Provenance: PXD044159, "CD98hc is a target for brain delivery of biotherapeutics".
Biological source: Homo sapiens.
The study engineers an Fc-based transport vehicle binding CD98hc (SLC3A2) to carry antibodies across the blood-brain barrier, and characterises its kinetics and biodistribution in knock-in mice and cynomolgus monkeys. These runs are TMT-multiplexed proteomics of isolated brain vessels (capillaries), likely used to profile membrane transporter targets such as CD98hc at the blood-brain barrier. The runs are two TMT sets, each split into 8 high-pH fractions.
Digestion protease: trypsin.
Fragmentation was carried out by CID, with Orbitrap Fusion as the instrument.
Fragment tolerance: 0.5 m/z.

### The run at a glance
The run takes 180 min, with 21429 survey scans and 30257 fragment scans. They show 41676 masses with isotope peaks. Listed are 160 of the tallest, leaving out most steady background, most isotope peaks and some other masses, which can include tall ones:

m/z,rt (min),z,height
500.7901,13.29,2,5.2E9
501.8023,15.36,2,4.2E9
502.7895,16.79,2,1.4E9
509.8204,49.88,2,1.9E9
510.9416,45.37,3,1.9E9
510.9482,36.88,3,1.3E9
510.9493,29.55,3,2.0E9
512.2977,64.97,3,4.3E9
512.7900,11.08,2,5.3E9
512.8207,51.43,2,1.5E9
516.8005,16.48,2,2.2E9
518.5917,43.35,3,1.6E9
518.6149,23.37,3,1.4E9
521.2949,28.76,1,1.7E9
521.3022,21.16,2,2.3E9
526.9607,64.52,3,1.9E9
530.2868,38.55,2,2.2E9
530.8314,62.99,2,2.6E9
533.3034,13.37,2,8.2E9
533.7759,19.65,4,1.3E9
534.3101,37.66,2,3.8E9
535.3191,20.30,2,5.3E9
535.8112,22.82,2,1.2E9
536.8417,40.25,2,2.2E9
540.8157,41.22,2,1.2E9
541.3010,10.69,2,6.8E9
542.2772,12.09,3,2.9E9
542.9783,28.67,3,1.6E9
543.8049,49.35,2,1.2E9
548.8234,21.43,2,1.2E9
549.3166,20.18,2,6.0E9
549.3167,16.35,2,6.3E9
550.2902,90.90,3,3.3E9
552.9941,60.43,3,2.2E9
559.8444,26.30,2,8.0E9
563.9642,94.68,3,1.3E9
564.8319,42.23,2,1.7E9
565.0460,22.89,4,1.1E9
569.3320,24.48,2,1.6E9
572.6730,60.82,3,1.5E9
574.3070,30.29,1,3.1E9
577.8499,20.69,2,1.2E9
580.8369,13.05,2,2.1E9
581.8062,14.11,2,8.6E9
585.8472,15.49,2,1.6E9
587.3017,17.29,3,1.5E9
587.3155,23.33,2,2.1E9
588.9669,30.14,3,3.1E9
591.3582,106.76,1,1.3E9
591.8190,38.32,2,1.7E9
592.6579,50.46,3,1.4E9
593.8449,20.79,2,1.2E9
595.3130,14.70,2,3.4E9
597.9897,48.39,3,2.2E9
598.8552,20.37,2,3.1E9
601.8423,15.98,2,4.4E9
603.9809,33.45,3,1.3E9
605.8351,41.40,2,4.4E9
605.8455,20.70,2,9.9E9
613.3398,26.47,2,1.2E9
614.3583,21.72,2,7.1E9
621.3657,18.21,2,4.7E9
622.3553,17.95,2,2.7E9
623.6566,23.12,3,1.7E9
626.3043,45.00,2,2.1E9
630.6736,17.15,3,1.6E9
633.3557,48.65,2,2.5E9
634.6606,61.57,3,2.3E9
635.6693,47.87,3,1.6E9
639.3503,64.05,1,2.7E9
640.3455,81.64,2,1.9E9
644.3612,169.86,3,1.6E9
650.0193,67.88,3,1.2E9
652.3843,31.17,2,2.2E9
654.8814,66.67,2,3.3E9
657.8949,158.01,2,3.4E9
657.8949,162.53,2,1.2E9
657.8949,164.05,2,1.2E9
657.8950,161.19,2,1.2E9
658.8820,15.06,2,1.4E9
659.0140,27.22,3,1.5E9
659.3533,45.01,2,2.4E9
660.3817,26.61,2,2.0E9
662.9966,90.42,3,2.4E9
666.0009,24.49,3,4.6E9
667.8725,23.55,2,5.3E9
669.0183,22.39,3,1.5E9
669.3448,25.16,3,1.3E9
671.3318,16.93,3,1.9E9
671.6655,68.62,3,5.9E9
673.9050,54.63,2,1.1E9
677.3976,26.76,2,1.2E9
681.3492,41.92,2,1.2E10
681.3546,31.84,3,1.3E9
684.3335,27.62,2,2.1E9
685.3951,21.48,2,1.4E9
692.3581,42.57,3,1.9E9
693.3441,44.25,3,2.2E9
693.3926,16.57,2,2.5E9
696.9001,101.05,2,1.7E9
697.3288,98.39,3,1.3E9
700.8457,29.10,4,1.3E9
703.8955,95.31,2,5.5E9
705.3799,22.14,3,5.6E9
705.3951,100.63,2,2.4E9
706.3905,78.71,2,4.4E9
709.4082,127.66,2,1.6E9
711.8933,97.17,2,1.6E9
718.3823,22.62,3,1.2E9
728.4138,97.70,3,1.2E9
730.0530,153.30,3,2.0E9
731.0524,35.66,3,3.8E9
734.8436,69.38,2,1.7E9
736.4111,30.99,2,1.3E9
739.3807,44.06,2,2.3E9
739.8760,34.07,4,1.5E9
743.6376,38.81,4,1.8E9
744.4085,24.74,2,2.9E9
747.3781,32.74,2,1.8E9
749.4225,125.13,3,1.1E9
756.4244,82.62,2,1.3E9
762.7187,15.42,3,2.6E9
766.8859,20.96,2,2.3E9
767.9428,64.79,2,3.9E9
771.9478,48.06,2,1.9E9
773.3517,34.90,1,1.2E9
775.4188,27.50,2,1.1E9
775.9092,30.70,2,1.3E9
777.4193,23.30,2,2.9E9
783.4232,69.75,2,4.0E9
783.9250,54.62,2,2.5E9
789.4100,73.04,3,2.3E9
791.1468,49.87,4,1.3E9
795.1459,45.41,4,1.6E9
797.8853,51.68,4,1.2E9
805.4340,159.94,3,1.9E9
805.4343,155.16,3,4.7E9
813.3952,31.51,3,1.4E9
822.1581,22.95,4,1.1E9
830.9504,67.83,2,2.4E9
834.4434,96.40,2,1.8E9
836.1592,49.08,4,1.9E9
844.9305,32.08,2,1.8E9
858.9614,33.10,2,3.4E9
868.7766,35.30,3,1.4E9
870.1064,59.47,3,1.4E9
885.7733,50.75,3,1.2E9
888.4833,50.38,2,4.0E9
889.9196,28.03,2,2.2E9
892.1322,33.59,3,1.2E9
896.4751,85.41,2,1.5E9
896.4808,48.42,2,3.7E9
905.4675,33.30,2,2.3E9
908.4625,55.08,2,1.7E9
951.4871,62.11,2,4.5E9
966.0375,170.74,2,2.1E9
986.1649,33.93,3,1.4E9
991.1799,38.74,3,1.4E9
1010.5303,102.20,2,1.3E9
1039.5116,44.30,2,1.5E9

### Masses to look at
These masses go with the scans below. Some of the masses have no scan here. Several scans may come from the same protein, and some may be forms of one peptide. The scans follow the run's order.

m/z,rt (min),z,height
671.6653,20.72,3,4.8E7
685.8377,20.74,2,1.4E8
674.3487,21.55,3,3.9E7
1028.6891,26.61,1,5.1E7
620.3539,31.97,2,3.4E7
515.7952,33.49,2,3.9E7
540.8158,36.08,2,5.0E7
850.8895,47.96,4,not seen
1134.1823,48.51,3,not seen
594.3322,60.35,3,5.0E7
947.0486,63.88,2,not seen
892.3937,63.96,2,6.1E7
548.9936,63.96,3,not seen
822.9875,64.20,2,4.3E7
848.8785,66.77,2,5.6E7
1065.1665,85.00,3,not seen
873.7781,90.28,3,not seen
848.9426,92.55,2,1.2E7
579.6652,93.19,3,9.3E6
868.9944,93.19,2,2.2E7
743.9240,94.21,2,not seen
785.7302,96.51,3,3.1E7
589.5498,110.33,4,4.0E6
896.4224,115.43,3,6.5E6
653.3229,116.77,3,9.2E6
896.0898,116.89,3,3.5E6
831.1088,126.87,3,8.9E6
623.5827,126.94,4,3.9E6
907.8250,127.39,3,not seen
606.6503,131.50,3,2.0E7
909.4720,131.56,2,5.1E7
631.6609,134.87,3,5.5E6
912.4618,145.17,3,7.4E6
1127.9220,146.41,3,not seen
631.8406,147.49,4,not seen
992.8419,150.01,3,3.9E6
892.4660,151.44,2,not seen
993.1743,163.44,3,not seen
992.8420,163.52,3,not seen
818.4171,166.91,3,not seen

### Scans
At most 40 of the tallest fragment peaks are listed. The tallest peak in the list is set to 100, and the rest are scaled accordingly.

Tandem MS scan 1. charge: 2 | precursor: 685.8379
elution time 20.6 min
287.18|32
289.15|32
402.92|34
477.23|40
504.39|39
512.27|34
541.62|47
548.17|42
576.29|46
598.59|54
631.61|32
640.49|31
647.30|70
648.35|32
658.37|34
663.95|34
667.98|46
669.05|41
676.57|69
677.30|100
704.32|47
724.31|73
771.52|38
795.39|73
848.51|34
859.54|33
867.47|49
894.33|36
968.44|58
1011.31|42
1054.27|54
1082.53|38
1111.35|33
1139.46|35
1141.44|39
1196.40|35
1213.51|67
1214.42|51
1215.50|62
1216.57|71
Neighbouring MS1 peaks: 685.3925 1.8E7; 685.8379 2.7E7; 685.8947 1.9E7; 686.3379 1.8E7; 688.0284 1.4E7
Annotated peaks:
  724.31 y7
  795.39 y8
  647.30 b4
  676.57 p-18^2
  968.44 b7
  867.47 b6
  704.32 b5
  576.29 b3
  477.23 b2
  504.39 y5
  894.33 y9
  1139.46 b9
  648.35 b4 iso1
  289.15 a1
Leading candidate: [+229.1629]-SC[+57.0215]VAGYTGNGR
Posterior probability: 99%
From: Nidogen-1 (NID1, P14543)

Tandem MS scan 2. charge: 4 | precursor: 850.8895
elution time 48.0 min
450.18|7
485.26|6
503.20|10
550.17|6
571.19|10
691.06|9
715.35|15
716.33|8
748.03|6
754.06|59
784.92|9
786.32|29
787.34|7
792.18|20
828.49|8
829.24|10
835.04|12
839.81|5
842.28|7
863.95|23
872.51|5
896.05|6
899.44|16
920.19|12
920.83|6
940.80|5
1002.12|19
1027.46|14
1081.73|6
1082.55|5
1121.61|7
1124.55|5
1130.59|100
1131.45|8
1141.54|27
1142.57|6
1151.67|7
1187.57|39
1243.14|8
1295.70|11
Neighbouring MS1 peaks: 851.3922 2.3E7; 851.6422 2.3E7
Annotated peaks:
  1130.59 y20^2
  754.06 y20^3
  1187.57 y21^2
  786.32 b6
  1141.54 b9
  863.95 y16^2
  792.18 y21^3
  1002.12 y18^2
  899.44 b7
  715.35 b5
  1027.46 b8
  920.19 y17^2
  835.04 y22^3 or y15^2
  503.20 b3
  784.92 y14^2
  1151.67 b19^2
  1121.61 y20-18^2
  787.34 b6 iso1
  485.26 b3-18
  896.05 y24^3
  550.17 y10^2
  1124.55 b9-17
Leading candidate: [+229.1629]-EGSPDALQNPC[+57.0215]YIGTHGC[+57.0215]DTNAAC[+57.0215]RPGPR
Posterior probability: 99%
From: Nidogen-1 (NID1, P14543)

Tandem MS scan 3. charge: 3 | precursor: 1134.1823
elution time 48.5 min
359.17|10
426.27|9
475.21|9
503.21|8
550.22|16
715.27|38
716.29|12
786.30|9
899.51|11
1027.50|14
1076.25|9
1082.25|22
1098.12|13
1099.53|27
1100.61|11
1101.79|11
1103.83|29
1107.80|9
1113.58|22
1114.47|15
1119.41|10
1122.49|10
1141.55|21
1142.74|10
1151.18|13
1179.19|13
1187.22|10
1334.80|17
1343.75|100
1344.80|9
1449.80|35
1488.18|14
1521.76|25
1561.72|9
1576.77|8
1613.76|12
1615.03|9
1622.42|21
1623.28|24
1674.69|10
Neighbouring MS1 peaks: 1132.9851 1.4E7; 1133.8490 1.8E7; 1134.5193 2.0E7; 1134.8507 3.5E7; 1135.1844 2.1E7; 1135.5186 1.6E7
Same neutral mass as scan 2, in a different charge state. Shared peaks include that scan's b3, b5, b6, b7, b8, b9 and y10^2.
Annotated peaks:
  1343.75 y24^2
  715.27 b5
  1449.80 y26^2
  1099.53 y10
  1521.76 y28^2
  1113.58 a9
  1082.25 y19^2
  1141.55 b9
  1334.80 y24-18^2
  550.22 y10^2
  1027.50 b8
  1488.18 b25^2
  1613.76 b28^2
  716.29 b5 iso1
  899.51 b7
  1100.61 y10 iso1
  1674.69 b13
  1142.74 b9 iso1
  359.17 b1
  1076.25 b28^3
  475.21 a3
  786.30 b6
  1561.72 b12
  426.27 y4
  503.21 b3
Leading candidate: [+229.1629]-EGSPDALQNPC[+57.0215]YIGTHGC[+57.0215]DTNAAC[+57.0215]RPGPR
Posterior probability: 99%
From: Nidogen-1 (NID1, P14543)

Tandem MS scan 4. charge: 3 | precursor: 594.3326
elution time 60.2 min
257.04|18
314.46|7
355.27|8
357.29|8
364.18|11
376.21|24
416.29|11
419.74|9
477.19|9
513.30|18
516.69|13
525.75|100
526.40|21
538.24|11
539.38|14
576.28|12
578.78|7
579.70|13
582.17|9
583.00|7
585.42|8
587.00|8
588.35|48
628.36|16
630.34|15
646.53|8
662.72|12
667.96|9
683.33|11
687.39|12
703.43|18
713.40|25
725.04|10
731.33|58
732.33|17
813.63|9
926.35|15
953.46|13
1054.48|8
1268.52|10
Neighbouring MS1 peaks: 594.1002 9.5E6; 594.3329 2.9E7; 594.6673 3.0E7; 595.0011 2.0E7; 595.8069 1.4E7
Annotated peaks:
  525.75 y7^2
  731.33 b5
  588.35 p-18^3
  713.40 b5-18
  376.21 y1
  257.04 y2^2
  513.30 y2
  703.43 b11^2 or a5
  732.33 b5 iso1
  628.36 y3
  630.34 b4
  953.46 y6
  576.28 y8^2
  364.18 y4^2
  683.33 y10^2
  416.29 b2
  1268.52 b10
  477.19 y6^2
  1054.48 b8
  314.46 y3^2
Leading candidate: [+229.1629]-ADTLTPPEVDHK[+229.1629]
Posterior probability: 99%
From: Septin-4 (SEPTIN4, O43236)

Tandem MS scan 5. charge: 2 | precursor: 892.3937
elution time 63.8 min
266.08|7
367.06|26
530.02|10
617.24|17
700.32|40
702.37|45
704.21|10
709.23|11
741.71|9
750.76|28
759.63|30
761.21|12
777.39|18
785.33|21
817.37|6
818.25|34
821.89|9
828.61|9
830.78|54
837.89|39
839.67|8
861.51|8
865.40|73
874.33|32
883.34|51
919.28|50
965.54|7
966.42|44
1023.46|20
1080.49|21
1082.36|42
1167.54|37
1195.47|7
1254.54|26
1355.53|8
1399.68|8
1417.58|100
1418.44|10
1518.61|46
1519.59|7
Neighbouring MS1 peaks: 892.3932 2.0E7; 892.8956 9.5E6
Annotated peaks:
  1417.58 b11
  865.40 b5
  883.34 p-18^2
  919.28 y9
  1518.61 b12
  702.37 b4
  966.42 b6
  1082.36 y10
  1167.54 b9
  818.25 y8
  367.06 y3
  1254.54 b10
  1080.49 b8
  1023.46 b7
  617.24 y5
  761.21 y7
  1418.44 b11 iso1
  704.21 y6
  530.02 y4
  1399.68 b11-18
  1355.53 y12
  266.08 y2
  1195.47 y11
  1519.59 b12 iso1
Leading candidate: [+229.1629]-AQC[+57.0215]IYTGGSSYTC[+57.0215]S
Posterior probability: 99%
From: Nidogen-1 (NID1, P14543)

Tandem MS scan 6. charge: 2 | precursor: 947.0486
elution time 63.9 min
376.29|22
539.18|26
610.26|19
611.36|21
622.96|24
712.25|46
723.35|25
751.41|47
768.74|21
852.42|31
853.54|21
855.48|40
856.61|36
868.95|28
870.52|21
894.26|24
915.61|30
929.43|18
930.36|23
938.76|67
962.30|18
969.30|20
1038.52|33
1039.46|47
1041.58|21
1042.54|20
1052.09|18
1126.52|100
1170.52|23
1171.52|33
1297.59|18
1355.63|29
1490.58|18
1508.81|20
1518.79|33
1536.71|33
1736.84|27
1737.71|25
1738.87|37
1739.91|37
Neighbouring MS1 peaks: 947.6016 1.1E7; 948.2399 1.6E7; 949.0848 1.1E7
Annotated peaks:
  938.76 p-17^2
  855.48 b5
  1038.52 y7
  852.42 y5
  539.18 y2
  723.35 y4
  1170.52 b8
  376.29 y1
  1041.58 b7
  853.54 y5 iso1
  610.26 y3
Leading candidate: [+229.1629]-RQVLEGEEIAYK[+229.1629]
Posterior probability: 98%
From: Lamin-B2 (LMNB2, Q03252)

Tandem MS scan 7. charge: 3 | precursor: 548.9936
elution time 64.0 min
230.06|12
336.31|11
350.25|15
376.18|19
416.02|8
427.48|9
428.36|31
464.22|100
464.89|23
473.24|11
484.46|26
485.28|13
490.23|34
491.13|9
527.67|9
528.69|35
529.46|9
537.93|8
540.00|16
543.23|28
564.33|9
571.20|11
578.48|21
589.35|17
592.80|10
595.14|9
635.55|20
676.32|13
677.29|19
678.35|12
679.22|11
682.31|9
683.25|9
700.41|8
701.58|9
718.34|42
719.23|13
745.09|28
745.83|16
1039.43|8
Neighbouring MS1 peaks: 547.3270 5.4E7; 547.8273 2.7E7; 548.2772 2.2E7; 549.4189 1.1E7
Annotated peaks:
  464.22 b6^2
  718.34 y4
  528.69 b7^2
  490.23 y2
  543.23 p-18^3
  578.48 b8^2
  635.55 b9^2
  376.18 y1
  589.35 y3
  350.25 b4^2
  719.23 y4 iso1
  473.24 y2-17
  682.31 b4-17
  491.13 y2 iso1
  700.41 y4-18
Leading candidate: [+229.1629]-LRAELDEVNK[+229.1629]
Posterior probability: 99%
From: Lamin-B2 (LMNB2, Q03252)

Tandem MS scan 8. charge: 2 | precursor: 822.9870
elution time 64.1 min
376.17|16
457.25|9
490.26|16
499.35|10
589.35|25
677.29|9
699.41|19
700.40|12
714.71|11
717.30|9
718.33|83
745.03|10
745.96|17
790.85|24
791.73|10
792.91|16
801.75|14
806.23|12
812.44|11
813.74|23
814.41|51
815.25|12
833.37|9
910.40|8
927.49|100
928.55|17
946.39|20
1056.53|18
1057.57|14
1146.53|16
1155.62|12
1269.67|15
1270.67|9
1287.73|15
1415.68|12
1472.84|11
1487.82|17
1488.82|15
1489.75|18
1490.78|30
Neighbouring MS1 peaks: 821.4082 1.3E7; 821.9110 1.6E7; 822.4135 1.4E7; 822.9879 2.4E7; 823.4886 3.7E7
Same neutral mass as scan 7, at another charge and at about the same time. Shared peaks include scan 7's y1, y2, y3 and y4.
Annotated peaks:
  927.49 b6
  718.33 y4
  814.41 p-18^2
  589.35 y3
  946.39 y6
  699.41 b4
  1056.53 b7
  928.55 b6 iso1
  490.26 y2
  376.17 y1
  1146.53 y8
  1269.67 b9
  1057.57 b7 iso1
  1155.62 b8
  812.44 b5
  499.35 b2
  1270.67 b9 iso1
  833.37 y5
  910.40 b6-17
Leading candidate: [+229.1629]-LRAELDEVNK[+229.1629]
Posterior probability: 99%
From: Lamin-B2 (LMNB2, Q03252)

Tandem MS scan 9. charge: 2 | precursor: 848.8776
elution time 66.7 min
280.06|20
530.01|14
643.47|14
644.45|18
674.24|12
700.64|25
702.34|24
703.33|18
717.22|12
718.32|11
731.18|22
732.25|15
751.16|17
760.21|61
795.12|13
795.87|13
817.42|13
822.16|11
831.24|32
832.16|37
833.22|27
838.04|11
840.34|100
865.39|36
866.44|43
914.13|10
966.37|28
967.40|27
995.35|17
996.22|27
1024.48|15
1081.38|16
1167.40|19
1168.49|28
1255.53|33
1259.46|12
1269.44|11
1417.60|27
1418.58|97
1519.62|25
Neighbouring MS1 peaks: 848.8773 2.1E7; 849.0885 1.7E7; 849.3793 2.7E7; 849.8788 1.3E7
Against scan 5, the neutral mass is about 87.03 Da lighter. Shared peaks include scan 5's b4, b5, b6, b9 and b11. Moved by the same mass: that scan's y3 to 280.06 (y2 here), y5 to 530.01 (y4 here), y7 to 674.24 (y6 here), y8 to 731.18 (y7 here), y9 to 832.16 (y8 here).
Annotated peaks:
  832.16 y8
  865.39 b5
  966.37 b6
  1417.60 b11
  702.34 b4
  731.18 y7
  280.06 y2
  1167.40 b9
  995.35 y9
  530.01 y4
  674.24 y6
Leading candidate: [+229.1629]-AQC[+57.0215]IYTGGSSYTC[+57.0215]
Posterior probability: 99%
From: Nidogen-1 (NID1, P14543)

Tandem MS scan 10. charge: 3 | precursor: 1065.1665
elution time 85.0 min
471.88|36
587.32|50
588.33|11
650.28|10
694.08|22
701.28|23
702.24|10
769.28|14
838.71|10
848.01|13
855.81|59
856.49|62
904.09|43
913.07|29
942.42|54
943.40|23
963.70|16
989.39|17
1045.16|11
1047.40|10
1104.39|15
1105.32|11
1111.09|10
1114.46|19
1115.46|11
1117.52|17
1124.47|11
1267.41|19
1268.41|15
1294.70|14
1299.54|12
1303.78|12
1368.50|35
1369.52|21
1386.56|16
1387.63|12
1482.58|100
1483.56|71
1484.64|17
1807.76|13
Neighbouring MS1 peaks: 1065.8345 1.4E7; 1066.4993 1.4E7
Annotated peaks:
  1482.58 b10
  1483.56 b10 iso1
  855.81 y15^2
  942.42 y7
  587.32 y3
  904.09 b13^2
  471.88 y7^2
  1368.50 b9
  913.07 y16^2
  701.28 y4
  943.40 y7 iso1
  694.08 y12^2
  1369.52 b9 iso1
  1267.41 b8
  1114.46 y9
  989.39 b6
  1386.56 y12
  963.70 y17^2
  1104.39 b7
  1268.41 b8 iso1
  1294.70 b22-18^2 or y22-18^2
  1807.76 y16-17
  1387.63 y12 iso1
  1303.78 y22^2 or b22^2
  1299.54 y11
  1045.16 y18^2
  588.33 y3 iso1
  1115.46 y9 iso1
  1105.32 b7 iso1
  650.28 y11^2
Leading candidate: [+229.1629]-NDQDTWDYTNPNLSGQGDPGSNPNK[+229.1629] via the M+1 peak
Posterior probability: 80%
From: Heterogeneous nuclear ribonucleoprotein L (HNRNPL, P14866), if the peptide is right

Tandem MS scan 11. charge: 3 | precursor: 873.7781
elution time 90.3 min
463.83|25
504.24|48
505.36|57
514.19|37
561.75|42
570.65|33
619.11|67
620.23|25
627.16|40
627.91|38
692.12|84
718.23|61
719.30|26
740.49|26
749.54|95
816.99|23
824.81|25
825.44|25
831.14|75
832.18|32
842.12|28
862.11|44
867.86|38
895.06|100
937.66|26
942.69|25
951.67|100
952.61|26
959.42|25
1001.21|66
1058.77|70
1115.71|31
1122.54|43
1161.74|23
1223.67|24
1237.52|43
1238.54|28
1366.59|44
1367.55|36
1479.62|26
Annotated peaks:
  951.67 b15^2
  895.06 b14^2
  749.54 b12^2
  692.12 b11^2
  831.14 b13^2
  1058.77 b17^2 or y18^2
  619.11 y5 or y10^2
  1001.21 b16^2
  718.23 y6
  504.24 y4
  1366.59 y11
  1237.52 y10
  1122.54 y9
  627.16 b10^2
  867.86 p-18^3
  514.19 b8^2
  1367.55 y11 iso1
  1115.71 b18^2
  1238.54 y10 iso1
  740.49 y12^2 or b12-18^2
  719.30 y6 iso1
  1479.62 y12
  942.69 b15-18^2
  463.83 b7^2
  959.42 y8
Leading candidate: [+229.1629]-TATQTGHTLLEDYQIVDNSQR
Posterior probability: 99%
From: Spartin (SPART, Q8N0X7)

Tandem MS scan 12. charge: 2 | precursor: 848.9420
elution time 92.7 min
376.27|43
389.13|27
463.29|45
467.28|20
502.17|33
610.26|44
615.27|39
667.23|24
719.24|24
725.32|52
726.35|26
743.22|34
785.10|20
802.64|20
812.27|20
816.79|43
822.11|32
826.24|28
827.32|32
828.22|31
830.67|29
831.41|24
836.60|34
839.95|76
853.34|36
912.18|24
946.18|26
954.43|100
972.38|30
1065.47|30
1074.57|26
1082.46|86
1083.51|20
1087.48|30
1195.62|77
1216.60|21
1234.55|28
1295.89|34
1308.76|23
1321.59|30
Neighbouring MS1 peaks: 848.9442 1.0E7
Annotated peaks:
  954.43 y6
  1082.46 y7
  1195.62 y8
  839.95 p-18^2
  725.32 y4
  463.29 y2
  610.26 y3
  376.27 y1
  615.27 b5
  853.34 y5
  743.22 b6
  502.17 b4
  827.32 b7-17
  1087.48 b9
  1321.59 b11
  972.38 b8
  1234.55 b10
  389.13 b3
  726.35 y4 iso1
  719.24 y10^2
  1308.76 y9
  1216.60 b10-18
  1083.51 y7 iso1
Leading candidate: MQELLQTQDFSK[+229.1629]
Posterior probability: 99%
From: EH domain-containing protein 1 (EHD1, Q9H4M9)

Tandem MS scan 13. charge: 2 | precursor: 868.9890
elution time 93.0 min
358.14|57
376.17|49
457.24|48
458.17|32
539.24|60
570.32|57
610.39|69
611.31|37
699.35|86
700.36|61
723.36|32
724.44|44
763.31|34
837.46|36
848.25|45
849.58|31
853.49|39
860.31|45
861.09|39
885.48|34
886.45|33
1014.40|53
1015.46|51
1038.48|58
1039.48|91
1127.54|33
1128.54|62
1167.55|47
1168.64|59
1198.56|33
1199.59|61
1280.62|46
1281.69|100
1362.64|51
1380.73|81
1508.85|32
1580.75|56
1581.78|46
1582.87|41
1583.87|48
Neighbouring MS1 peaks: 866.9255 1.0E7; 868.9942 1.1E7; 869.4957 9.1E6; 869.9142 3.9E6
Relative to scan 6, the neutral mass is about 156.12 Da lighter. The peaks in common include scan 6's y1, y2, y3, y4 and y7. Moved by the same mass: scan 6's b5 to 699.35 (b4 here), b7 to 885.48 (b6 here), b8 to 1014.40 (b7 here).
Annotated peaks:
  699.35 b4
  610.39 y3
  539.24 y2
  1038.48 y7
  358.14 b1
  570.32 b3
  1014.40 b7
  376.17 y1
  457.24 b2
  1167.55 y8
  1280.62 y9
  860.31 p-18^2
  611.31 y3 iso1
  885.48 b6
  1127.54 b8
  1198.56 b9
  723.36 y4
Leading candidate: [+229.1629]-QVLEGEEIAYK[+229.1629]
Posterior probability: 90%
From: Lamin-B2 (LMNB2, Q03252)

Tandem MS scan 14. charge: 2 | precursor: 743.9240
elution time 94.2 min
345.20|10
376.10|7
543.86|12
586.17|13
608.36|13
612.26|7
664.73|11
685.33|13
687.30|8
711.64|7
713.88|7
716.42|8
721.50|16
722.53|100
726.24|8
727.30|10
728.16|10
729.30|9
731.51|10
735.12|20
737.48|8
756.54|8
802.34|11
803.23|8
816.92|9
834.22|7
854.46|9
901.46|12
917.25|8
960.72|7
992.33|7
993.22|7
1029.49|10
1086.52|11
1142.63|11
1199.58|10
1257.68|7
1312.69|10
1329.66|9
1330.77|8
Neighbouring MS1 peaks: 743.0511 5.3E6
Annotated peaks:
  735.12 p-18^2
  586.17 b3
  685.33 b4
  901.46 y8
  1142.63 y10
  802.34 y7
  1086.52 b8
  345.20 b1
  1312.69 b10
  731.51 y6
  1029.49 y9
  1199.58 b9
  756.54 b5
Leading candidate: [+229.1629]-DIQVASNEILR
Posterior probability: 99%
From: Ectonucleoside triphosphate diphosphohydrolase 1 (ENTPD1, P49961)

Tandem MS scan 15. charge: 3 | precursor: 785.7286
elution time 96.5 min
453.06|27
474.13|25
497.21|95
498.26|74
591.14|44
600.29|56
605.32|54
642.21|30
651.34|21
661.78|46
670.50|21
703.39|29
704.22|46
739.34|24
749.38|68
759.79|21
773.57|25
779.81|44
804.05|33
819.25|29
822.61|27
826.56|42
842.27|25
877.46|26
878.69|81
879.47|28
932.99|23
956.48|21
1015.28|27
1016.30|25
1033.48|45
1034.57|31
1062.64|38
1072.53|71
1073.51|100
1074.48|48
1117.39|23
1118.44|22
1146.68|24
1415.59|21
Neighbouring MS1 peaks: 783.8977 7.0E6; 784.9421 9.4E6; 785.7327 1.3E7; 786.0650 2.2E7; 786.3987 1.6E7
Annotated peaks:
  1072.53 b8
  749.38 b5
  605.32 b9^2
  661.78 b10^2
  704.22 y6
  1033.48 y9
  779.81 p-18^3
  826.56 b13^2
  1062.64 b17^2
  804.05 y14^2
  1034.57 y9 iso1
  642.21 y11^2
  819.25 y7
  703.39 b11-18^2
  1015.28 b7
  474.13 y4
  1146.68 y10
  739.34 y13^2
  759.79 b12-18^2
Leading candidate: [+229.1629]-FSGIDEHGHLTIDTELEGR
Posterior probability: 99%
From: Nidogen-1 (NID1, P14543)

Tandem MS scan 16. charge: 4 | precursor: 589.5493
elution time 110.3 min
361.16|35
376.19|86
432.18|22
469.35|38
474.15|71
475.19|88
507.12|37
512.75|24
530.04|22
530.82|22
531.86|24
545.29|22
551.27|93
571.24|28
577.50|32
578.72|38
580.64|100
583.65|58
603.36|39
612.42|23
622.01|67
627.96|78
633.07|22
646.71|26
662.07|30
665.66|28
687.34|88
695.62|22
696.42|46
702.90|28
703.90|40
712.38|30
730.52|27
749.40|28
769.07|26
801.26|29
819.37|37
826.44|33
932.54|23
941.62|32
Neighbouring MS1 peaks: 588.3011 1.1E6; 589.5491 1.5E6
Same neutral mass as scan 15, at another charge, but 14 min later. Recurring here: scan 15's b5, b13^2, y4 and y7.
Annotated peaks:
  474.15 y4
  603.36 y5
  819.37 y7
  361.16 y3
  826.44 b13^2
  941.62 b15^2
  662.07 b10^2 or y12-18^2
  712.38 b11^2
  801.26 y7-18
  749.40 b5
  730.52 y13-18^2
  769.07 b12^2
  932.54 y8
  612.42 y16^3
Leading candidate: [+229.1629]-FSGIDEHGHLTIDTELEGR
Posterior probability: 99%
From: Nidogen-1 (NID1, P14543)

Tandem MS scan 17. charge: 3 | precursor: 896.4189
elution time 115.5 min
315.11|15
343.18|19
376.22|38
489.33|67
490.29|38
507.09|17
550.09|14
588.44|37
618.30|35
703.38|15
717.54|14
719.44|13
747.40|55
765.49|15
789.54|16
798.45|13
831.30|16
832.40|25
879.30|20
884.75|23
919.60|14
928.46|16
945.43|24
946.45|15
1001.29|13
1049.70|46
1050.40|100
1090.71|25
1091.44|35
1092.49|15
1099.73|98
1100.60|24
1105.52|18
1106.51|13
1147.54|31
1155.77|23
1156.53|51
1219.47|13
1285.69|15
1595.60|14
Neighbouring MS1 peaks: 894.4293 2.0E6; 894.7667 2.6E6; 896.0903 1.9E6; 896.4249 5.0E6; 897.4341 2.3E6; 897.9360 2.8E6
Annotated peaks:
  1050.40 b15^2
  1099.73 b16^2
  489.33 y2
  1156.53 b17^2
  376.22 y1
  588.44 y3
  1147.54 b17-18^2
  832.40 b5 or y5
  945.43 b6
  1105.52 b7
  928.46 b13^2 or y13^2
  789.54 b11-18^2
  946.45 b6 iso1
  703.38 b4
  1595.60 b11
  717.54 y4
  919.60 y13-18^2 or b13-18^2
  1219.47 b8
  798.45 b11^2
  1106.51 b7 iso1
Leading candidate: [+229.1629]-GTWEELC[+57.0215]NSC[+57.0215]EMEN[+0.9840]EVLK[+229.1629]
Posterior probability: 55%
Close rivals: [+229.1629]-GTWEELC[+57.0215]N[+0.9840]SC[+57.0215]EMENEVLK[+229.1629], 15%; [+229.1629]-GTWEELC[+57.0215]NSC[+57.0215]EMENEVLK[+229.1629] via the M+1 peak, 10%
From: Fatty acid CoA ligase Acsl3 (ACSL3, O95573), if the peptide is right

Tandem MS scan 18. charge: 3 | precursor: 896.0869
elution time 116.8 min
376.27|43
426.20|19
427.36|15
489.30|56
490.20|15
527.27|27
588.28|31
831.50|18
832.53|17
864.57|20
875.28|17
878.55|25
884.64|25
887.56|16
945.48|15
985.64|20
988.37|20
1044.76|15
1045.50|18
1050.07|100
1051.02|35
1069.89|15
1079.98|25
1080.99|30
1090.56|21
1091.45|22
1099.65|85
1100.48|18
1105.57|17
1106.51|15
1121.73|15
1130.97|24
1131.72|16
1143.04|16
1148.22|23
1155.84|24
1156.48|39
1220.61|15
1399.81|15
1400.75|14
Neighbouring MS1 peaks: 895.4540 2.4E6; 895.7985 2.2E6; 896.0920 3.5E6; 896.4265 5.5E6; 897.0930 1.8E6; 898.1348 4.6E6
Annotated peaks:
  1050.07 b15^2
  1099.65 b16^2
  489.30 y2
  376.27 y1
  1156.48 b17^2
  588.28 y3
  1091.45 y7
  1090.56 b16-18^2
  985.64 b14^2
  831.50 y5
  1105.57 b7
  945.48 b6
  1106.51 b7 iso1
  1220.61 y8
  490.20 y2 iso1
Leading candidate: [+229.1629]-GTWEELC[+57.0215]NSC[+57.0215]EMENEVLK[+229.1629]
Posterior probability: 99%
From: Fatty acid CoA ligase Acsl3 (ACSL3, O95573)

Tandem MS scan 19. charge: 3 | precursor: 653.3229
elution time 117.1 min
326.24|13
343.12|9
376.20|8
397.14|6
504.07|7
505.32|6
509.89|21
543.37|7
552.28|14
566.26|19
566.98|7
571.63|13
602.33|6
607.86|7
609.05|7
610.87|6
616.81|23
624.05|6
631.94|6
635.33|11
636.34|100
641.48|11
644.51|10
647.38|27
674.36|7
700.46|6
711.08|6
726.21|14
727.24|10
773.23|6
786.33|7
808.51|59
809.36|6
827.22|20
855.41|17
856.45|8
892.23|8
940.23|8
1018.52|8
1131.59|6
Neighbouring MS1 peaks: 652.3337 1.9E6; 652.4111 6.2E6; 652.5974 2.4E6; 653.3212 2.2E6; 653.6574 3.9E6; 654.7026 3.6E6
Annotated peaks:
  647.38 p-18^3
  616.81 b9^2
  509.89 b7^2
  827.22 y6
  566.26 b8^2
  855.41 b6
  552.28 y8^2
  726.21 y5
  343.12 b4^2
  856.45 b6 iso1
  1018.52 b7
  940.23 y7
  607.86 b9-18^2
  674.36 b10^2
  1131.59 b8
Leading candidate: [+229.1629]-VNEIGIYLTDC[+57.0215]M[+15.9949]ER
Posterior probability: 90%
From: Ectonucleoside triphosphate diphosphohydrolase 1 (ENTPD1, P49961)

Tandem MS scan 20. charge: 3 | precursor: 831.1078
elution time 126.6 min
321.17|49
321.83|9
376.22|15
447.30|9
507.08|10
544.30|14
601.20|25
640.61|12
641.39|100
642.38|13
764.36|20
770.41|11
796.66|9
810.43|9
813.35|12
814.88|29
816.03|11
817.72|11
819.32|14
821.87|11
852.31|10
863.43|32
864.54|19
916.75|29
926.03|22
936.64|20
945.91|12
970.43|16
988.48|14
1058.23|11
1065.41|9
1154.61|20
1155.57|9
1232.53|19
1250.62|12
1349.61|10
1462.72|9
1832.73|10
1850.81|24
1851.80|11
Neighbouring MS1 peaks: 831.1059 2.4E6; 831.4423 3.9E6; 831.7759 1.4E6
Annotated peaks:
  641.39 y4
  321.17 y4^2
  863.43 b8
  814.88 y14^2
  601.20 b6
  1850.81 b18
  926.03 b18^2
  764.36 b7 or y13^2
  376.22 y1
  544.30 y3
  642.38 y4 iso1
  945.91 y16^2
  770.41 y5
  1851.80 b18 iso1
  817.72 b16^2
  852.31 b17-18^2
  1349.61 b13
  1462.72 b14
  447.30 y2
  1065.41 b10
Leading candidate: SDIDAVYVTTNGIIATSEPPAK[+229.1629]
Posterior probability: 99%
From: Nidogen-1 (NID1, P14543)

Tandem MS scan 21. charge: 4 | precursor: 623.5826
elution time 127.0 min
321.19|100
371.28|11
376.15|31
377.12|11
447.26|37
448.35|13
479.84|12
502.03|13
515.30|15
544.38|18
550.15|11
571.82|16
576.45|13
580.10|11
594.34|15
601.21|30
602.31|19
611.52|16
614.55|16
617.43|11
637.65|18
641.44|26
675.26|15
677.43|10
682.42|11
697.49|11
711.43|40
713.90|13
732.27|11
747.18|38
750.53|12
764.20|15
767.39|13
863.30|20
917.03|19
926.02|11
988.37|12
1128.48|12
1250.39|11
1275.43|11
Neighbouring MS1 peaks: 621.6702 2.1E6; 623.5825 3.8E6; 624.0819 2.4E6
The same neutral mass as scan 20, in a different charge state and at about the same time. Shared peaks include scan 20's b6, b8, b18^2, y1, y2, y3, y4 and y4^2.
Annotated peaks:
  321.19 y4^2
  447.26 y2
  376.15 y1
  601.21 b6
  641.44 y4
  863.30 b8
  917.03 b18-18^2
  544.38 y3
  571.82 y9^2
  764.20 b7 or y13^2
  515.30 y8^2
  675.26 b13^2
  767.39 b15^2
  448.35 y2 iso1
  713.90 y12^2
  502.03 b5
  479.84 y7^2
  732.27 b14^2
  926.02 b18^2
Leading candidate: SDIDAVYVTTNGIIATSEPPAK[+229.1629]
Posterior probability: 99%
From: Nidogen-1 (NID1, P14543)

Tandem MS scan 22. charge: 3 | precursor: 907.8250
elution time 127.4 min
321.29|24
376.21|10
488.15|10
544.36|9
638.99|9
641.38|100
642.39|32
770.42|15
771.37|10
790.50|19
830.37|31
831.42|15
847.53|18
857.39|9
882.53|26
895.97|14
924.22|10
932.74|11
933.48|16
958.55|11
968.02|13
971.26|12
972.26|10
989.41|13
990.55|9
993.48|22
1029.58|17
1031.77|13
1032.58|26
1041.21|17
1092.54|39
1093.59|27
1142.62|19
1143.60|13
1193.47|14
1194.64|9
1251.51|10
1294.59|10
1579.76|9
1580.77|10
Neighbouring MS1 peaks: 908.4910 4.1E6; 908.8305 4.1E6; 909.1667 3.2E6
Relative to scan 20, this peptide measures about 230.15 Da heavier. The peaks in common include scan 20's y1, y3, y4, y4^2 and y5. Shifted by that mass, divided by the ion's charge: scan 20's b13 to 1579.76, b18^2 to 1041.21.
Annotated peaks:
  641.38 y4
  1092.54 b8
  642.39 y4 iso1
  830.37 b6
  1093.59 b8 iso1
  882.53 b15^2
  321.29 y4^2
  993.48 b7
  1142.62 y9
  790.50 b13^2
  1041.21 b18^2
  1029.58 y8
  933.48 b16^2
  770.42 y5
  831.42 b6 iso1
  1193.47 b9
  1031.77 y18^2
  1143.60 y9 iso1
  958.55 y7
  1580.77 b13 iso1
  1294.59 b10
  924.22 b16-18^2
  376.21 y1
  544.36 y3
  1579.76 b13
  1194.64 b9 iso1
  857.39 y6
Leading candidate: [+229.1629]-SDIDAVYVTTN[+0.9840]GIIATSEPPAK[+229.1629]
Posterior probability: 90%
From: Nidogen-1 (NID1, P14543)

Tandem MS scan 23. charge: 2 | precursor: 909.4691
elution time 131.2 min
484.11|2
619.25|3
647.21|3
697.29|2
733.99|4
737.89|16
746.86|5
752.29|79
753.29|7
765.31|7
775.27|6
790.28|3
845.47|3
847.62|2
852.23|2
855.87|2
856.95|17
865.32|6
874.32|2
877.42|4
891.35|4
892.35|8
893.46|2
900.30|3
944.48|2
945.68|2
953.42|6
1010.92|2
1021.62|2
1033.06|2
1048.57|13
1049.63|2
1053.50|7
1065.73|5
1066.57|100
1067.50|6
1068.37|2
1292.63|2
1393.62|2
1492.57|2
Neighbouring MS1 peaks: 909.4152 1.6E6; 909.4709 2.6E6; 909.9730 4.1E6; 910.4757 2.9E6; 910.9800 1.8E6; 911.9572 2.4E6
Annotated peaks:
  1066.57 b8
  752.29 y7
  1048.57 b8-18
  753.29 y7 iso1
  765.31 b5
  1053.50 y10
  1067.50 b8 iso1
  953.42 b7
  865.32 y8
  1393.62 b11
  1292.63 b10
  1049.63 b8-18 iso1
Leading candidate: [+229.1629]-SYTAISTIPETVGYS
Posterior probability: 99%
From: Nidogen-1 (NID1, P14543)

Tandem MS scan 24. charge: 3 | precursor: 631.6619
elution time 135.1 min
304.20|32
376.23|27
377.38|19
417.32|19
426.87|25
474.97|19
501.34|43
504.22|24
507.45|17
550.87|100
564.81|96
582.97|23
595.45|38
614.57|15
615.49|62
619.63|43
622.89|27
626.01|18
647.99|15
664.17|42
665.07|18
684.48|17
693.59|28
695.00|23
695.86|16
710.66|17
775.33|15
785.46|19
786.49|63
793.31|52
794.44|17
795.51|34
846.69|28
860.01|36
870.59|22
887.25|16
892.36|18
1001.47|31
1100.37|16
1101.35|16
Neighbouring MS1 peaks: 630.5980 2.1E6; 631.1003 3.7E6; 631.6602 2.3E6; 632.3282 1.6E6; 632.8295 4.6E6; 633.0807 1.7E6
Annotated peaks:
  550.87 b8^2
  786.49 b12-18^2
  615.49 b9^2
  793.31 y6
  501.34 b7^2
  664.17 y5
  860.01 b13^2
  795.51 b12^2
  304.20 y2
  1001.47 b7
  504.22 y4
  870.59 b6
  417.32 y3
  626.01 p-18^3
  665.07 y5 iso1
  892.36 y7
  794.44 y6 iso1
  775.33 y6-18
Leading candidate: [+229.1629]-LPVTTEMVEC[+57.0215]SLER
Posterior probability: 99%
From: Polyunsaturated fatty acid 5-lipoxygenase (ALOX5, P09917)

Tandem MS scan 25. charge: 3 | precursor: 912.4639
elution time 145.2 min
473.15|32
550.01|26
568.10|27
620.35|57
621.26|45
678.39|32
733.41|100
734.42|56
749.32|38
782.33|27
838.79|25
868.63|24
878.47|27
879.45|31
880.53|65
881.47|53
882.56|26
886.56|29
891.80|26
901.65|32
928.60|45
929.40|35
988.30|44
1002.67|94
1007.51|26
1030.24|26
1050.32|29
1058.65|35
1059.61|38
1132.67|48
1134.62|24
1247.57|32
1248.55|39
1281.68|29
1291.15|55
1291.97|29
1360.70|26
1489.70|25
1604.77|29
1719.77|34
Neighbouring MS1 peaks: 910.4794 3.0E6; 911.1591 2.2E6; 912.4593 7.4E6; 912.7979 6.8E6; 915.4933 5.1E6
Annotated peaks: none
Leading candidate: not identified

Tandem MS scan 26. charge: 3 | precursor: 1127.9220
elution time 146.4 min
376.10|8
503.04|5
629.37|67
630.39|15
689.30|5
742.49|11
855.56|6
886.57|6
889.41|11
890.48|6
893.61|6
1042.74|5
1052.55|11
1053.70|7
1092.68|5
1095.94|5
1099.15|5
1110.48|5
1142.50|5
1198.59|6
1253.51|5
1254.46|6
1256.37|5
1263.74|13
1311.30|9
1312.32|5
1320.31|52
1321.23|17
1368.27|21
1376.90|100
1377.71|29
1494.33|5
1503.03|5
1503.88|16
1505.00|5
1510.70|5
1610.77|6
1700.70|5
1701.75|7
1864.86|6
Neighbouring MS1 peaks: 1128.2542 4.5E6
Annotated peaks:
  1376.90 b24^2
  629.37 y4
  1320.31 b23^2
  630.39 y4 iso1
  1263.74 b22^2
  742.49 y5
  889.41 b7
  1052.55 b8
  1311.30 b23-18^2
  1053.70 b8 iso1
  1254.46 b22-18^2
  855.56 y6
  1610.77 b14
  890.48 b7 iso1
  1494.33 b27-18^2
  1099.15 y18-18^2
  689.30 b5
  1253.51 b11
Leading candidate: [+229.1629]-SSVGETVYGGSDELSDDITQQQLLPGVK[+229.1629] via the M+1 peak
Posterior probability: 90%
From: Transcription elongation factor SPT5 (SUPT5H, O00267)

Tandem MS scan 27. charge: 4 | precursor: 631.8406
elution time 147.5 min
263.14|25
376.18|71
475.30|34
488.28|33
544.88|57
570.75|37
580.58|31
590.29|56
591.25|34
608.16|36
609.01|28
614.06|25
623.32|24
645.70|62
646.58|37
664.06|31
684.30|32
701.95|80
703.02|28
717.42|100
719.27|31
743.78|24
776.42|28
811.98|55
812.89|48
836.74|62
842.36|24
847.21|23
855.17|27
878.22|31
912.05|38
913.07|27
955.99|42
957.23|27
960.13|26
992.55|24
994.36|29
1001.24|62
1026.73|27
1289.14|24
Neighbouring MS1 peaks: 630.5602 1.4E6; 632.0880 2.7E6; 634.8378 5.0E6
Annotated peaks:
  717.42 b10-18^2
  376.18 y1
  590.29 y3
  475.30 y2
  580.58 b8^2
  719.27 b4
  855.17 b12^2
  847.21 b5
Leading candidate: [+229.1629]-DVM[+15.9949]QQQLAEYQELLDVK[+229.1629]
Posterior probability: 99%
From: Lamin-B2 (LMNB2, Q03252)

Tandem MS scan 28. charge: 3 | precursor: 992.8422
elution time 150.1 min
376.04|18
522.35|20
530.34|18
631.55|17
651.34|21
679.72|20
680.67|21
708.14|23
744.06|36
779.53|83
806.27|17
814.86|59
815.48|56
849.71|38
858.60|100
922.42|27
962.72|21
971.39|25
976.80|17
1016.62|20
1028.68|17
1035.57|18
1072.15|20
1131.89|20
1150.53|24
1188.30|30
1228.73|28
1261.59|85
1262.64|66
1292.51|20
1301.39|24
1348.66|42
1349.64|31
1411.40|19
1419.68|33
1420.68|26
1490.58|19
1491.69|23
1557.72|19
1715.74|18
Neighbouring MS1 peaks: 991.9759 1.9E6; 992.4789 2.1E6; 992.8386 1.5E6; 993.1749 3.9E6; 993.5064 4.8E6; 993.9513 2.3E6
Annotated peaks:
  858.60 b16^2
  1261.59 y11
  779.53 b14^2
  1262.64 y11 iso1
  814.86 b15^2
  1348.66 y12
  849.71 b16-18^2
  744.06 b13^2
  1419.68 y13
  1349.64 y12 iso1
  922.42 y8
  1420.68 y13 iso1
  971.39 b18^2
  651.34 y5
  962.72 b18-18^2
  679.72 b11^2
  522.35 y4
  1292.51 b24^2
  1016.62 a7
  1490.58 y14
  1557.72 b14
  1035.57 y9
  1715.74 b16
  631.55 y11^2
Leading candidate: [+229.1629]-RLSLESEGAGEGAAASPELSALEEAFR
Posterior probability: 90%
From: Tubulin polymerization-promoting protein (TPPP, O94811)

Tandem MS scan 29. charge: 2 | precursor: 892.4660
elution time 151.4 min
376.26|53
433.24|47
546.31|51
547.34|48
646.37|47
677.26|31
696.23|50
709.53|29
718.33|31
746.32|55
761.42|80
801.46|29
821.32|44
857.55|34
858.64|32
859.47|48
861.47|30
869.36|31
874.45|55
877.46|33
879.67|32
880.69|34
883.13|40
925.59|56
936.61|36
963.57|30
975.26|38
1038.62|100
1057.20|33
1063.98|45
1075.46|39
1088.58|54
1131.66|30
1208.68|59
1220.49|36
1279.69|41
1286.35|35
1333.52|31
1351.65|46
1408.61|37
Annotated peaks:
  1038.62 y7
  761.42 y12^2
  1208.68 y9
  925.59 y6
  746.32 b7
  376.26 y1
  546.31 y3
  859.47 b8
  433.24 y2
  1351.65 b12
  1279.69 y10
  1075.46 b10
  1408.61 b13
  1220.49 b11-18
  709.53 y4
Leading candidate: DM[+15.9949]LEAGILDTYLGK[+229.1629]
Posterior probability: 99%
From: T-complex protein 1 subunit theta (CCT8, P50990)

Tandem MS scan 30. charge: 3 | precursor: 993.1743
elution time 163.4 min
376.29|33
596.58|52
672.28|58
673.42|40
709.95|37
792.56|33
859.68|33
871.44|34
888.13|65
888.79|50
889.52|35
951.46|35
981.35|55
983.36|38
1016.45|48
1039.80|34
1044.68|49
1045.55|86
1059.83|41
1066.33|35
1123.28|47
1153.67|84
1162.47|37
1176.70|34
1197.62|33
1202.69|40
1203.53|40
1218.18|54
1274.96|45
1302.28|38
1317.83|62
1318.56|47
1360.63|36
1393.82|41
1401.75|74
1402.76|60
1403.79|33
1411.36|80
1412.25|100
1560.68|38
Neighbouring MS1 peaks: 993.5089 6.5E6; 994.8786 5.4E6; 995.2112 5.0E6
Annotated peaks:
  1401.75 b13 or b26^2
  888.13 y17^2
  1317.83 y26^2
  672.28 b4
  981.35 y19^2
  1016.45 b8 or y20^2
  1202.69 b10
  859.68 y16^2
Leading candidate: [+229.1629]-LSLESEGAGEGAAASPELSALEEAFRR via the M+1 peak
Posterior probability: 25%
From: Tubulin polymerization-promoting protein (TPPP, O94811), if the peptide is right

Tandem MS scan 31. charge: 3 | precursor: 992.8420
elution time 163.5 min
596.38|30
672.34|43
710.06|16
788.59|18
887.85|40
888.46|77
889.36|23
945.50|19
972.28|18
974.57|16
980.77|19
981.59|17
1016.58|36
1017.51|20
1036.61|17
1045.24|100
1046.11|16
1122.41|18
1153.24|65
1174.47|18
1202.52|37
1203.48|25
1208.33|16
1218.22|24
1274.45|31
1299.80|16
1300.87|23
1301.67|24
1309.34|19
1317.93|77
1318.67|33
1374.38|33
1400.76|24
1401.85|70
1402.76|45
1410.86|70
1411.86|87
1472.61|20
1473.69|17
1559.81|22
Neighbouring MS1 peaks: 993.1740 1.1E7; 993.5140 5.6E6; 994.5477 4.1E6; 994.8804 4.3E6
Annotated peaks:
  1045.24 y21^2
  888.46 b6
  1317.93 y26^2
  1401.85 b26^2
  1153.24 y23^2
  672.34 b4
  887.85 y17^2
  1202.52 b10
  1016.58 b8 or y20^2
  1274.45 y25^2
  596.38 y10^2
  1203.48 b10 iso1
  1400.76 y12-17
  889.36 b6 iso1
  1559.81 b15
  1472.61 b14
  980.77 y19^2
  945.50 b7
  788.59 y14^2
  1174.47 y10-17 or a10
  1473.69 b14 iso1
  974.57 y8-17
Leading candidate: [+229.1629]-LSLESEGAGEGAAASPELSALEEAFRR
Posterior probability: 90%
From: Tubulin polymerization-promoting protein (TPPP, O94811)

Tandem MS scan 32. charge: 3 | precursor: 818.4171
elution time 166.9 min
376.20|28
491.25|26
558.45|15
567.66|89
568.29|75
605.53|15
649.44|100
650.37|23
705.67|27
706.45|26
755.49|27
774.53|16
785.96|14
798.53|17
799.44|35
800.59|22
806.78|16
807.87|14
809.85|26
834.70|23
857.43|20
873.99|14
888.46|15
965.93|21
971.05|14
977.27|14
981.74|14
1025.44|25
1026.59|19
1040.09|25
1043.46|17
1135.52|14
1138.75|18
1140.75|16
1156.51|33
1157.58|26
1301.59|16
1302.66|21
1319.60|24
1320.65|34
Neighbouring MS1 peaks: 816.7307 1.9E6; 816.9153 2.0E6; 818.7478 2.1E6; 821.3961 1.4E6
Annotated peaks:
  649.44 y9^2
  567.66 y8^2
  1156.51 b12
  376.20 y1
  755.49 y11^2
  705.67 y10^2
  491.25 y2
  1157.58 b12 iso1
  1025.44 b11-18
  1319.60 b13
  834.70 y13^2
  857.43 b9
  1026.59 b11-18 iso1
  1043.46 b11
  1301.59 b13-18
  977.27 y16^2
Leading candidate: SVNSLDGLASVLYPGC[+57.0215]DTLDK[+229.1629]
Posterior probability: 99%
From: Fatty acid CoA ligase Acsl3 (ACSL3, O95573)

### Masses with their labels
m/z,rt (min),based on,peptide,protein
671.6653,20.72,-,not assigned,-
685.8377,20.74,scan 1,[+229.1629]-SC[+57.0215]VAGYTGNGR,NID1
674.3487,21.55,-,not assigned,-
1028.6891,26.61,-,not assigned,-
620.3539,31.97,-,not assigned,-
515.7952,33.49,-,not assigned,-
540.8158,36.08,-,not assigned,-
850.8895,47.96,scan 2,[+229.1629]-EGSPDALQNPC[+57.0215]YIGTHGC[+57.0215]DTNAAC[+57.0215]RPGPR,NID1
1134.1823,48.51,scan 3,[+229.1629]-EGSPDALQNPC[+57.0215]YIGTHGC[+57.0215]DTNAAC[+57.0215]RPGPR,NID1
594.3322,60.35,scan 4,[+229.1629]-ADTLTPPEVDHK[+229.1629],SEPTIN4
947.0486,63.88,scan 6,[+229.1629]-RQVLEGEEIAYK[+229.1629],LMNB2
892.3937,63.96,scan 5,[+229.1629]-AQC[+57.0215]IYTGGSSYTC[+57.0215]S,NID1
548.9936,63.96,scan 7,[+229.1629]-LRAELDEVNK[+229.1629],LMNB2
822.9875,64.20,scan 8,[+229.1629]-LRAELDEVNK[+229.1629],LMNB2
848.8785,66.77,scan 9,[+229.1629]-AQC[+57.0215]IYTGGSSYTC[+57.0215],NID1
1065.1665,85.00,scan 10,[+229.1629]-NDQDTWDYTNPNLSGQGDPGSNPNK[+229.1629] via the M+1 peak (uncertain),"HNRNPL, if the peptide is right"
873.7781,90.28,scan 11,[+229.1629]-TATQTGHTLLEDYQIVDNSQR,SPART
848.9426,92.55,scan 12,MQELLQTQDFSK[+229.1629],EHD1
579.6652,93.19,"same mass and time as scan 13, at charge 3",[+229.1629]-QVLEGEEIAYK[+229.1629],LMNB2
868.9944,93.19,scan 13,[+229.1629]-QVLEGEEIAYK[+229.1629],LMNB2
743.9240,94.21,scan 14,[+229.1629]-DIQVASNEILR,ENTPD1
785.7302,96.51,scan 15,[+229.1629]-FSGIDEHGHLTIDTELEGR,NID1
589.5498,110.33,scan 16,[+229.1629]-FSGIDEHGHLTIDTELEGR,NID1
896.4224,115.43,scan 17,[+229.1629]-GTWEELC[+57.0215]NSC[+57.0215]EMEN[+0.9840]EVLK[+229.1629] (uncertain),"ACSL3, if the peptide is right"
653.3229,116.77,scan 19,[+229.1629]-VNEIGIYLTDC[+57.0215]M[+15.9949]ER,ENTPD1
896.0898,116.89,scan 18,[+229.1629]-GTWEELC[+57.0215]NSC[+57.0215]EMENEVLK[+229.1629],ACSL3
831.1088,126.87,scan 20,SDIDAVYVTTNGIIATSEPPAK[+229.1629],NID1
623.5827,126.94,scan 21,SDIDAVYVTTNGIIATSEPPAK[+229.1629],NID1
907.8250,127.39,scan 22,[+229.1629]-SDIDAVYVTTN[+0.9840]GIIATSEPPAK[+229.1629],NID1
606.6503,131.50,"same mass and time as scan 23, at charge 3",[+229.1629]-SYTAISTIPETVGYS,NID1
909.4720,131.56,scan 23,[+229.1629]-SYTAISTIPETVGYS,NID1
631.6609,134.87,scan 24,[+229.1629]-LPVTTEMVEC[+57.0215]SLER,ALOX5
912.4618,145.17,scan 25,not assigned,-
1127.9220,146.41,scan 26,[+229.1629]-SSVGETVYGGSDELSDDITQQQLLPGVK[+229.1629] via the M+1 peak,SUPT5H
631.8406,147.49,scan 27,[+229.1629]-DVM[+15.9949]QQQLAEYQELLDVK[+229.1629],LMNB2
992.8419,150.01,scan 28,[+229.1629]-RLSLESEGAGEGAAASPELSALEEAFR,TPPP
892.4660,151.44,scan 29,DM[+15.9949]LEAGILDTYLGK[+229.1629],CCT8
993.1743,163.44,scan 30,[+229.1629]-LSLESEGAGEGAAASPELSALEEAFRR via the M+1 peak (only a guess),"TPPP, if the peptide is right"
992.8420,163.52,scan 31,[+229.1629]-LSLESEGAGEGAAASPELSALEEAFRR,TPPP
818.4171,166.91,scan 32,SVNSLDGLASVLYPGC[+57.0215]DTLDK[+229.1629],ACSL3

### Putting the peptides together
- Scans 1, 2, 3, 5, 9, 15, 16, 20, 21, 22 and 23: 7 peptides of Nidogen-1 (NID1, P14543). These scans cover residues 69-90, 413-423, 469-483, 537-555, 662-690 and 775-788 of its 1247 residues.
- Scans 6, 7, 8, 13 and 27: 4 peptides of Lamin-B2 (LMNB2, Q03252). These scans cover residues 124-133, 365-381 and 505-516 of its 620 residues.
- Scans 14 and 19: 2 peptides of Ectonucleoside triphosphate diphosphohydrolase 1 (ENTPD1, P49961). These scans cover residues 98-111 and 269-279 of its 510 residues.
- Scans 18 and 32: 2 peptides of Fatty acid CoA ligase Acsl3 (ACSL3, O95573). These scans cover residues 70-90 and 643-660 of its 720 residues. Scan 17 may belong here too.
- Scans 28 and 31: 2 peptides of Tubulin polymerization-promoting protein (TPPP, O94811). These scans cover residues 30-57 of its 219 residues. Scan 30 may belong here too.